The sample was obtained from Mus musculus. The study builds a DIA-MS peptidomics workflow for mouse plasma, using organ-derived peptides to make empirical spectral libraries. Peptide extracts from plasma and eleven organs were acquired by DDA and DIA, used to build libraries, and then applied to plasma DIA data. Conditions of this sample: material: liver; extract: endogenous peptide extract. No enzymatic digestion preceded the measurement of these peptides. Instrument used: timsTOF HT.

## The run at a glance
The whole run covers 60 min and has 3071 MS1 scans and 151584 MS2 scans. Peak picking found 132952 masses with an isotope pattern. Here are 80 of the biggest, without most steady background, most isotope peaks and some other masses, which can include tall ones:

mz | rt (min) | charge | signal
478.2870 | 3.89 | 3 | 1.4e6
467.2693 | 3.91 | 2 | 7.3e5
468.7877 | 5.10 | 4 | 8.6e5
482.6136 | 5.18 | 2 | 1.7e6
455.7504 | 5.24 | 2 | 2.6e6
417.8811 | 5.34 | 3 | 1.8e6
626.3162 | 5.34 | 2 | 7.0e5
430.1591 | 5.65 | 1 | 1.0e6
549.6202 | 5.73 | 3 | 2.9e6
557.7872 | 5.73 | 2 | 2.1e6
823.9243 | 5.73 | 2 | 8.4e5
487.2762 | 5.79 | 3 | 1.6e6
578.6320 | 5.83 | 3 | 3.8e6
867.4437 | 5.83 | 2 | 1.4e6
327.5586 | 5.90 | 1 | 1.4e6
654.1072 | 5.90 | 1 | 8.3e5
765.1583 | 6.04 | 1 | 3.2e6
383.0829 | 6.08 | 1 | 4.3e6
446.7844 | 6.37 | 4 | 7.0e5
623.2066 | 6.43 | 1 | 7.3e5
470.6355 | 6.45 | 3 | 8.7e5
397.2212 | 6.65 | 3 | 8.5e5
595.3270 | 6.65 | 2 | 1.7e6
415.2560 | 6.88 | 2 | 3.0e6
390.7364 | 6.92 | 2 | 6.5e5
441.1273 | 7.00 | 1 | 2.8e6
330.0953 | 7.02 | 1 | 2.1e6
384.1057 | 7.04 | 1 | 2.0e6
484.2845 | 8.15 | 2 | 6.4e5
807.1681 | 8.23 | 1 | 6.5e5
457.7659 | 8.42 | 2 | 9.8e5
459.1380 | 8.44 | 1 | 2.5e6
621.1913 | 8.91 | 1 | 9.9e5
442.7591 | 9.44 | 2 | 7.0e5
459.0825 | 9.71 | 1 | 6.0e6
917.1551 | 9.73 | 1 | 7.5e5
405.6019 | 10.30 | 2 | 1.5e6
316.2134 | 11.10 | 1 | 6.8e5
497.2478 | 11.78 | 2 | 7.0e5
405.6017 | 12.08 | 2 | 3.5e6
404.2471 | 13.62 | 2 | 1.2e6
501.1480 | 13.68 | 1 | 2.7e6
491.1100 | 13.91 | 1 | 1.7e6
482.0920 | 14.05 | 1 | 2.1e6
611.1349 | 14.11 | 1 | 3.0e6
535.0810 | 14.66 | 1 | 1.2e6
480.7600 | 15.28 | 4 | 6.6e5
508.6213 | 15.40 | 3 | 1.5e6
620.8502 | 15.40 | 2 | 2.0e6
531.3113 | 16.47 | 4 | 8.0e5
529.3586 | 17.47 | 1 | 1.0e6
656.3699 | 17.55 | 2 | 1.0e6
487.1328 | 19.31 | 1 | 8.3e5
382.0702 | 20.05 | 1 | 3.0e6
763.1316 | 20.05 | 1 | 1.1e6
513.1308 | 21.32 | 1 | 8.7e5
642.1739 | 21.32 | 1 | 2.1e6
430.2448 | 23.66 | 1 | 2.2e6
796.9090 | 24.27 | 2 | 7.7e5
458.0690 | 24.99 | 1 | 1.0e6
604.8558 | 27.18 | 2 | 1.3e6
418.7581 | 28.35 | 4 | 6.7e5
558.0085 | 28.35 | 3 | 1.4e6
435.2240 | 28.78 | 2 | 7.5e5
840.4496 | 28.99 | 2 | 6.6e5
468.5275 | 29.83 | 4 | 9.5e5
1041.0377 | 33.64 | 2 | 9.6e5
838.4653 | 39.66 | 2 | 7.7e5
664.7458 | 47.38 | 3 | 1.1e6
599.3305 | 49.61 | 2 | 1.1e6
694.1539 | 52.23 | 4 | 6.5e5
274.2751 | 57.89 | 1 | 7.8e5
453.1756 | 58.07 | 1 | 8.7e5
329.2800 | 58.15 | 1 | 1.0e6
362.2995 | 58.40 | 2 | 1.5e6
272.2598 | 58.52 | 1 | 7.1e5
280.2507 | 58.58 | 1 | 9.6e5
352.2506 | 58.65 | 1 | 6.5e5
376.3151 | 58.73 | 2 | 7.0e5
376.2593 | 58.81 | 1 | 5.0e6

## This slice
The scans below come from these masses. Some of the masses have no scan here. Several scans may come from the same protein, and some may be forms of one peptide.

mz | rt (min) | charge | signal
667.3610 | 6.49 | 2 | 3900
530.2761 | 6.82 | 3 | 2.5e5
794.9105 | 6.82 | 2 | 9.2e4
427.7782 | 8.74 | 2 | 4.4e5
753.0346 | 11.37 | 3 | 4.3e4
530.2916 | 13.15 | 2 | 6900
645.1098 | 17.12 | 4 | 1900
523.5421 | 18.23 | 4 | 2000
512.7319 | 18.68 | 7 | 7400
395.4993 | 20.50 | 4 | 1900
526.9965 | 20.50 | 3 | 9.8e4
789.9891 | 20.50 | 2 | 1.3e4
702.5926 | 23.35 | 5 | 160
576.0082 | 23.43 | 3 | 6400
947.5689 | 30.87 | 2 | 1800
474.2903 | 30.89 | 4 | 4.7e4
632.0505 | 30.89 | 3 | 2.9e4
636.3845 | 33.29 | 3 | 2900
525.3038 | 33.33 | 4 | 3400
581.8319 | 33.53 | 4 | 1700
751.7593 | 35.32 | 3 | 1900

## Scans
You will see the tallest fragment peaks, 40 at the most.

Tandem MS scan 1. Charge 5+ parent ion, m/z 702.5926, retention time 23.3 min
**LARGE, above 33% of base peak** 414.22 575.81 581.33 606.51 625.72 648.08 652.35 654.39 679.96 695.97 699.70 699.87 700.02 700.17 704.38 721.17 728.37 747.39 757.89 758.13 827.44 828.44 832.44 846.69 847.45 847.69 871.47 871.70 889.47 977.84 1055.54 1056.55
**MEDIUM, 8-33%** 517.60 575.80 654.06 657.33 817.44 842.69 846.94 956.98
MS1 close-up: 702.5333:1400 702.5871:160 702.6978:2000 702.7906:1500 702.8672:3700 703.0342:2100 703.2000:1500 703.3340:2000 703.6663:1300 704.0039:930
Matched peaks: none
Best match: no confident match

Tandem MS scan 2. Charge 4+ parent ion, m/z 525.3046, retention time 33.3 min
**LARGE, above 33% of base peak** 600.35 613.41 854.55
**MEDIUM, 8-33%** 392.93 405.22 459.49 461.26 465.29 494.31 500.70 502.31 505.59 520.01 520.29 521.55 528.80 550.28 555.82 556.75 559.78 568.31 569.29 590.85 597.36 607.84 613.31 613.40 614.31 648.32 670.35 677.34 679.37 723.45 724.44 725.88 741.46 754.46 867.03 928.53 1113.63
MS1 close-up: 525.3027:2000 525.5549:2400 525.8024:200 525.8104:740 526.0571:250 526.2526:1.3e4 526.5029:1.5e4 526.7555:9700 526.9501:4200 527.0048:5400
Matched peaks:
613.40 y(6)
741.46 y(7) +Q
854.55 y(8) +L
648.32 b(6)
679.37 b(12)^2
724.44 y(7)-NH3
550.28 b(10)-NH3^2
614.31 b(11)-NH3^2
Best match: MGLAM(ox)KLQNLQLQPGKAKL [speculative]; M(ox)GLAMKLQNLQLQPGKAKL [speculative]
Positional isomers that this scan does not fully resolve.
From: Sterol carrier protein 2 (Scp2, P32020), if the peptide is right

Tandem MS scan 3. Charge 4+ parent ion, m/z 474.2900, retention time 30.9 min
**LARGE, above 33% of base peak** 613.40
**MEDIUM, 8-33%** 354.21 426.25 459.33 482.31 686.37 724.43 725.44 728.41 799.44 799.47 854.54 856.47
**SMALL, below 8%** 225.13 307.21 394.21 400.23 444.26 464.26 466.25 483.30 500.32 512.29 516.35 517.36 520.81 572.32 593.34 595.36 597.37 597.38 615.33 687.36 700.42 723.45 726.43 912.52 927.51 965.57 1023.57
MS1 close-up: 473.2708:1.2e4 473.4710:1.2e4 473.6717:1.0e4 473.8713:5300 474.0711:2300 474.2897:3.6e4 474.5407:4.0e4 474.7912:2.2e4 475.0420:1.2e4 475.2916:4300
Matched peaks:
459.33 y(4)
516.35 y(5) +G
613.40 y(6) +P
307.21 y(6)^2
854.54 y(8) +LQ
444.26 b(4)
799.44 b(7) +LQN
400.23 b(7)^2
912.52 b(8) +L
520.81 b(9)^2 +Q
724.43 y(7)-NH3
965.57 y(9)-NH3
483.30 y(9)-NH3^2
426.25 b(4)-H2O
1023.57 b(9)-NH3
512.29 b(9)-NH3^2
354.21 internal PGKA
482.31 internal PGKAK
Best match: LAMKLQNLQLQPGKAKL [good]
From: Sterol carrier protein 2 (Scp2, P32020)

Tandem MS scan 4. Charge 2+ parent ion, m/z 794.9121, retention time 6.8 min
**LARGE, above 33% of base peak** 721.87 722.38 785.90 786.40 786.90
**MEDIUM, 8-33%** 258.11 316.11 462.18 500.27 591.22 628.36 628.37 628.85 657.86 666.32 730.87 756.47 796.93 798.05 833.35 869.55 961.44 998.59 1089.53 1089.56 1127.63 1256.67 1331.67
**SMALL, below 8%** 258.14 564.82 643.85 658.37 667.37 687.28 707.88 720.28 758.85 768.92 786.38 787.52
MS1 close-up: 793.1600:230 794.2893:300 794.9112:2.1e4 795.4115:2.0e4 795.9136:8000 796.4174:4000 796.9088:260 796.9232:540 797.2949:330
Matched peaks:
462.18 y(4)
591.22 y(5) +E
833.35 y(7) +LE
961.44 y(8) +K
1089.53 y(9) +K
1331.67 y(11) +IE
730.87 y(12)^2 +E
258.14 b(2) +KE
500.27 b(4) +IE
628.36 b(5) +K
756.47 b(6) +K
869.55 b(7) +L
998.59 b(8) +E
1127.63 b(9) +E
1256.67 b(10) +E
628.85 b(10)^2
721.87 b(12)^2 +GE
316.11 y(3)-NH3
785.90 precursor-H2O^2
786.40 precursor-NH3^2
722.38 b(12)^2 13C
Best match: KEIEKKLEEEGEQ [firm]
From: Sterol carrier protein 2 (Scp2, P32020)

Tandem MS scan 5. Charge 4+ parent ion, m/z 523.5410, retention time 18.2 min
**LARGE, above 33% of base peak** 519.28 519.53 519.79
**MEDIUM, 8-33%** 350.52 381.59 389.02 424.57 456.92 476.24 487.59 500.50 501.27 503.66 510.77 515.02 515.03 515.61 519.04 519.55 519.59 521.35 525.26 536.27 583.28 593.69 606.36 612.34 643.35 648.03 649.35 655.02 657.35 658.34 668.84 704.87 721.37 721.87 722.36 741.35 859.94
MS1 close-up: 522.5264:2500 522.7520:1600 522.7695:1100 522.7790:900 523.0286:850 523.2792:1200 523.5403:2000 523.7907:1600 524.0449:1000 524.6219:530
Matched peaks:
521.35 y(4)
655.02 y(16)^3
657.35 b(11)^2
721.87 b(12)^2 +E
519.04 precursor-H2O^4
519.28 precursor-NH3^4
519.53 precursor-NH3^4 13C
519.79 precursor-NH3^4 13C2
Best match: KEIEKKLEEEGEQFVKK [good]
From: Sterol carrier protein 2 (Scp2, P32020)

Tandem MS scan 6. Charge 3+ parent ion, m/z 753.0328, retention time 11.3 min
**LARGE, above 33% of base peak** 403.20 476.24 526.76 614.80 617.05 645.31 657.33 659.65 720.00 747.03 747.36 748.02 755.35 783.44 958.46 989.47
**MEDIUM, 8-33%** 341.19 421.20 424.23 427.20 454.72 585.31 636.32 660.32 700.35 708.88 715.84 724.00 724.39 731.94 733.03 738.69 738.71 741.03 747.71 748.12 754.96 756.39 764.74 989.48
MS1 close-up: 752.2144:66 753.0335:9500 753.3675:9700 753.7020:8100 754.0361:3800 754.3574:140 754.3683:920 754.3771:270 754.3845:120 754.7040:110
Matched peaks:
958.46 y(7)
700.35 y(20)^3
657.33 b(7)
614.80 b(14)^2
476.24 b(11)-H2O^2
526.76 b(12)-H2O^2
747.03 precursor-H2O^3
747.36 precursor-NH3^3
341.19 internal PRS
Best match: SAPRSTGPGTGTGTAYDRKDYV [tentative]
From: Claudin-3 (Cldn3, Q9Z0G9), if the peptide is right

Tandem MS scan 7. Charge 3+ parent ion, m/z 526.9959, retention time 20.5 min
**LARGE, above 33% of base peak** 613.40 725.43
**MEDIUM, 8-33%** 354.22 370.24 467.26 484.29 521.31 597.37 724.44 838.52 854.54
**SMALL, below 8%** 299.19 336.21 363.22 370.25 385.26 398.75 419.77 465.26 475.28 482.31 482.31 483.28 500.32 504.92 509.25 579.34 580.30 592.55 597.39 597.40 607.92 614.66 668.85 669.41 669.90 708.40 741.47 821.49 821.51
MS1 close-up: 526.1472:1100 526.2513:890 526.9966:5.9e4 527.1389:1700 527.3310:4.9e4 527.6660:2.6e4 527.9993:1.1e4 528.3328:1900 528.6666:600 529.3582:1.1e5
Relative to scan 3, this peptide measures about 315.17 Da lighter. The peaks in common include that scan's y(6) and y(8). Shifted by that mass, divided by the ion's charge: scan 3's b(7) to 484.29 (b(4) here), b(8) to 597.37 (b(5) here), b(9)^2 to 363.22 (b(6)^2 here).
Matched peaks:
613.40 y(6)
741.47 y(7) +Q
854.54 y(8) +L
370.24 b(3) +KLQ
484.29 b(4) +N
597.37 b(5) +L
299.19 b(5)^2
725.43 b(6) +Q
363.22 b(6)^2
838.52 b(7) +L
419.77 b(7)^2
724.44 b(13)^2
467.26 b(4)-NH3
708.40 b(6)-NH3
821.49 b(7)-NH3
475.28 b(8)-NH3^2
482.31 internal PGKAK
Best match: KLQNLQLQPGKAKL [firm]
From: Sterol carrier protein 2 (Scp2, P32020)

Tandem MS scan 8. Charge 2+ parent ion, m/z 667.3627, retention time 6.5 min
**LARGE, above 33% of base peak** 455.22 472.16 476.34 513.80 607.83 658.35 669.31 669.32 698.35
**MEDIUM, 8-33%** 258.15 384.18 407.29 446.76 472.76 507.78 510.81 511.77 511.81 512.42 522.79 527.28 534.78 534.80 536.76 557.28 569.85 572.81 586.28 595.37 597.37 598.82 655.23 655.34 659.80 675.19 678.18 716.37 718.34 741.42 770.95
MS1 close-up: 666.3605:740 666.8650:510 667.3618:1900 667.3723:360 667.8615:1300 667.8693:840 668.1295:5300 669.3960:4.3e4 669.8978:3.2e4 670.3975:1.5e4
Matched peaks:
716.37 y(8)
507.78 b(10)^2
607.83 b(12)^2 +EA
698.35 y(8)-H2O
598.82 b(12)-H2O^2
658.35 precursor-H2O^2
Best match: FKVKDGPGGKEAT [good]
From: Sterol carrier protein 2 (Scp2, P32020)

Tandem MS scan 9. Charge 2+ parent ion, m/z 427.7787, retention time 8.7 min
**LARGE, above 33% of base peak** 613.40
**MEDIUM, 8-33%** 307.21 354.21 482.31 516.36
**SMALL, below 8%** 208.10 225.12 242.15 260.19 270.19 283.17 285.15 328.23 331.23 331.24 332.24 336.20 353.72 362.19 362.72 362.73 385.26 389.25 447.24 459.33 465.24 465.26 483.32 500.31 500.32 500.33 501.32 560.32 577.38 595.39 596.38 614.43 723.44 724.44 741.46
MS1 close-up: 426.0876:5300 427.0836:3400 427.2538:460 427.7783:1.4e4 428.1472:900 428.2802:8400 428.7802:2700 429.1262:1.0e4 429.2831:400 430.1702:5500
Relative to scan 3, this peptide measures about 1039.59 Da lighter. Recurring here: that scan's y(4), y(5), y(6) and y(6)^2.
Matched peaks:
260.19 y(2) +KL
331.24 y(3) +A
459.33 y(4) +K
516.36 y(5) +G
613.40 y(6) +P
307.21 y(6)^2
741.46 y(7) +Q
723.44 b(7)
596.38 y(6)-NH3
724.44 y(7)-NH3
362.72 y(7)-NH3^2
225.12 b(2)-NH3
353.72 b(7)-NH3^2
328.23 internal KAK
354.21 internal PGKA
385.26 internal GKAK
482.31 internal PGKAK
Best match: LQPGKAKL [firm]
From: Sterol carrier protein 2 (Scp2, P32020)

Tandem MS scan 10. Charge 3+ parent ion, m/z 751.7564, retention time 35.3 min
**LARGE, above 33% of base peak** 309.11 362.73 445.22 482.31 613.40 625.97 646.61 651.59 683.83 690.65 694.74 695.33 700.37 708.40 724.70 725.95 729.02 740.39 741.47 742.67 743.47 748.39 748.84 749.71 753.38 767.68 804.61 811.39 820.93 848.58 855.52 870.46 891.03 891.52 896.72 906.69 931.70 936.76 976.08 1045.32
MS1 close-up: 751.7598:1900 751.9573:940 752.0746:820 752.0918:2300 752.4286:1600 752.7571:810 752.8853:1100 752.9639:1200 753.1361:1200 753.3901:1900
Compared with scan 7, the neutral mass is about 674.28 Da heavier. Shared peaks include scan 7's y(6) and y(7). Moved by the same mass, divided by the ion's charge: that scan's b(6)^2 to 700.37 (b(13)^2 here).
Matched peaks:
613.40 y(6)
741.47 y(7) +Q
725.95 y(13)^2
855.52 y(15)^2 +MK
891.03 y(16)^2 +A
976.08 y(18)^2 +GL
694.74 y(19)^3 +M
700.37 b(13)^2
820.93 b(15)^2 +LQ
748.39 b(14)-NH3^2
Best match: GNMGLAMKLQNLQLQPGKAKL [good]
From: Sterol carrier protein 2 (Scp2, P32020)

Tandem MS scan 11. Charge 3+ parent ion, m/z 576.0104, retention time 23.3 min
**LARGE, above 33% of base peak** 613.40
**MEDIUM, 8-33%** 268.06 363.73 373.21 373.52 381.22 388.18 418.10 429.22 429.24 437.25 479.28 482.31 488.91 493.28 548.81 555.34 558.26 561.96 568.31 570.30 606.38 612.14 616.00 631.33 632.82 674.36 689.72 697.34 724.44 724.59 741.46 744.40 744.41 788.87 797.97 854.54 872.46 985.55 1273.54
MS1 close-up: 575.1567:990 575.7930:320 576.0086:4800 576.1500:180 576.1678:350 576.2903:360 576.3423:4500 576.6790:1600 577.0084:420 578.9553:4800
Against scan 7, the neutral mass is about 147.04 Da heavier. Shared peaks include scan 7's y(6), y(7) and y(8). Shifted by that mass, divided by the ion's charge: that scan's b(4) to 631.33 (b(5) here), b(5) to 744.41 (b(6) here), b(6) to 872.46 (b(7) here), b(7) to 985.55 (b(8) here), b(7)^2 to 493.28 (b(8)^2 here).
Matched peaks:
613.40 y(6)
741.46 y(7) +Q
854.54 y(8) +L
631.33 b(5)
744.41 b(6) +L
872.46 b(7) +Q
985.55 b(8) +L
493.28 b(8)^2
797.97 b(14)^2
724.44 y(7)-NH3
482.31 internal PGKAK
Best match: M(ox)KLQNLQLQPGKAKL [good]
From: Sterol carrier protein 2 (Scp2, P32020)

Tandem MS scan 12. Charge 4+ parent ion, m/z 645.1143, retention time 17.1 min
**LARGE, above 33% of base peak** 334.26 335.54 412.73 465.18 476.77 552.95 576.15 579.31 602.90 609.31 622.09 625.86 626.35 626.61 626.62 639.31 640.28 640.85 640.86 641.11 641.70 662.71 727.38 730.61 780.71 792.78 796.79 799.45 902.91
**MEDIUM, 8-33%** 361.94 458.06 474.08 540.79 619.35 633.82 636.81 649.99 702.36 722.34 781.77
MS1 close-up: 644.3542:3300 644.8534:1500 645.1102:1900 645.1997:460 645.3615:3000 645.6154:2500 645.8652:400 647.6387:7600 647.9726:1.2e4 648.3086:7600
Matched peaks: none
Best match: no peptide assigned

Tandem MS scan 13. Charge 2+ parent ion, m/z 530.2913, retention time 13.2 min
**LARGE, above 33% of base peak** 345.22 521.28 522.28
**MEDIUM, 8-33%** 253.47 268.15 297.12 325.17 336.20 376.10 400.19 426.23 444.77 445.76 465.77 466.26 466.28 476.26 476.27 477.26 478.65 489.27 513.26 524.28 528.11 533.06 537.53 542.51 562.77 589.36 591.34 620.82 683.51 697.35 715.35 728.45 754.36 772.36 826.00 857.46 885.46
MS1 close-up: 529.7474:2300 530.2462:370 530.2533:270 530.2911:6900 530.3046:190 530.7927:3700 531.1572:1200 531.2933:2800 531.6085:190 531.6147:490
Matched peaks:
345.22 y(3) +GLR
476.26 y(4) +M
465.77 y(8)^2
715.35 b(6)
885.46 b(8) +GL
297.12 b(3)-H2O
697.35 b(6)-H2O
754.36 b(7)-H2O
521.28 precursor-H2O^2
Best match: EGQRIMGLR [good]
From: Dipeptidyl peptidase 2 (Dpp7, Q9ET22)

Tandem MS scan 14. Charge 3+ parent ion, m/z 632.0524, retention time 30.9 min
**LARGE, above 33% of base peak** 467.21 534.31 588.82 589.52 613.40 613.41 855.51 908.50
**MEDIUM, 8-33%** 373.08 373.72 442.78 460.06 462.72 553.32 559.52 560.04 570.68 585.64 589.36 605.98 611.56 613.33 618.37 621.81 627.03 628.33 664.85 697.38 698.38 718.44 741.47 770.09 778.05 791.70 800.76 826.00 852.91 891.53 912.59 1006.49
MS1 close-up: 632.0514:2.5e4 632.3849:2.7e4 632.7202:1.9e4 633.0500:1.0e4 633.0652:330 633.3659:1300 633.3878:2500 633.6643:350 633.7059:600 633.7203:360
Relative to scan 10, this peptide measures about 359.11 Da lighter. Shared peaks include that scan's y(6), y(7) and y(15)^2.
Matched peaks:
613.40 y(6)
741.47 y(7) +Q
855.51 y(15)^2
570.68 y(15)^3
Best match: LAMKLQNLQLQPGKAKL [tentative]
From: Sterol carrier protein 2 (Scp2, P32020), if the peptide is right

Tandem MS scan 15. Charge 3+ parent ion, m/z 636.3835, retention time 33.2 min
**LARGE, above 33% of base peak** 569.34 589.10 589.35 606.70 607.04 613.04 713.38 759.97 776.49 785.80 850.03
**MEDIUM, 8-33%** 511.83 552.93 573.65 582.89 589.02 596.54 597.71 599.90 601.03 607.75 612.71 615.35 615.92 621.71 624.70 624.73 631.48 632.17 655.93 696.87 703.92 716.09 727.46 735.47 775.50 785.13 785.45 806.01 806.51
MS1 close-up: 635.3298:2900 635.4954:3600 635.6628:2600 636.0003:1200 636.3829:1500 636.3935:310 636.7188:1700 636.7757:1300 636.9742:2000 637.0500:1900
Matched peaks:
776.49 y(14)^2
850.03 y(15)^2 +F
759.97 b(14)^2
Best match: AHFVLSKRGPLAKIWLA [tentative]
From: Double-strand-break repair protein rad21 homolog (Rad21, Q61550), if the peptide is right

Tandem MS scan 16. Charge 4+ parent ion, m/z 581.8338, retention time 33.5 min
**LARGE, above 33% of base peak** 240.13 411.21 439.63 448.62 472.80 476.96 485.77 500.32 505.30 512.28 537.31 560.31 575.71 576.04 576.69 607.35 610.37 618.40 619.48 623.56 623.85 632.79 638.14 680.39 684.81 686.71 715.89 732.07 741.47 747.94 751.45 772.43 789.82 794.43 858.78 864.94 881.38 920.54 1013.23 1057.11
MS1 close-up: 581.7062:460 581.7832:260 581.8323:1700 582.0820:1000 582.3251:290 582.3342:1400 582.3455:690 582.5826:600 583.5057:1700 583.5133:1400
Matched peaks:
500.32 y(5)
741.47 y(7) +LQ
Best match: IAGNMGLAMKLQNLQLQPGKAK [tentative]
From: Sterol carrier protein 2 (Scp2, P32020), if the peptide is right

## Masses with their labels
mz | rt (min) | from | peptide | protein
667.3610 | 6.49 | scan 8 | FKVKDGPGGKEAT | Scp2
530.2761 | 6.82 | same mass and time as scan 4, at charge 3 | KEIEKKLEEEGEQ | Scp2
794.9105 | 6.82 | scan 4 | KEIEKKLEEEGEQ | Scp2
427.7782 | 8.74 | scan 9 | LQPGKAKL | Scp2
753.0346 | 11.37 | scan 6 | SAPRSTGPGTGTGTAYDRKDYV (uncertain) | Cldn3, if the peptide is right
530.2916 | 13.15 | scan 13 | EGQRIMGLR | Dpp7
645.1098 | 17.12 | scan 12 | unknown | -
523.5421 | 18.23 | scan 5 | KEIEKKLEEEGEQFVKK | Scp2
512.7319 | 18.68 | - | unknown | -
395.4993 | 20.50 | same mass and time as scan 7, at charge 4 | KLQNLQLQPGKAKL | Scp2
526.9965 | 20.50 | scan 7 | KLQNLQLQPGKAKL | Scp2
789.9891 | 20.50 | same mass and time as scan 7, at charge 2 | KLQNLQLQPGKAKL | Scp2
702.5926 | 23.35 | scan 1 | unknown | -
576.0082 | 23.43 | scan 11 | M(ox)KLQNLQLQPGKAKL | Scp2
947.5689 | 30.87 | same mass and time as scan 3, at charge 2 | LAMKLQNLQLQPGKAKL | Scp2
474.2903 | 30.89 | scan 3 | LAMKLQNLQLQPGKAKL | Scp2
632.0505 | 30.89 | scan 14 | LAMKLQNLQLQPGKAKL (uncertain) | Scp2, if the peptide is right
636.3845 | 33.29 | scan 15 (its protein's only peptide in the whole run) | AHFVLSKRGPLAKIWLA (uncertain) | Rad21, if the peptide is right (rests on one peptide)
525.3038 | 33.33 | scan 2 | MGLAM(ox)KLQNLQLQPGKAKL (only a guess) | Scp2, if the peptide is right
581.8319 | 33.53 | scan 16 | IAGNMGLAMKLQNLQLQPGKAK (uncertain) | Scp2, if the peptide is right
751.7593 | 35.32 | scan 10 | GNMGLAMKLQNLQLQPGKAKL | Scp2

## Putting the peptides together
- Scans 3, 4, 5, 7, 8, 9, 10 and 11: 8 peptides of Sterol carrier protein 2 (Scp2, P32020). These scans cover residues 438-454, 461-473 and 527-547 of its 547 residues. Scans 2, 14 and 16 may belong here too.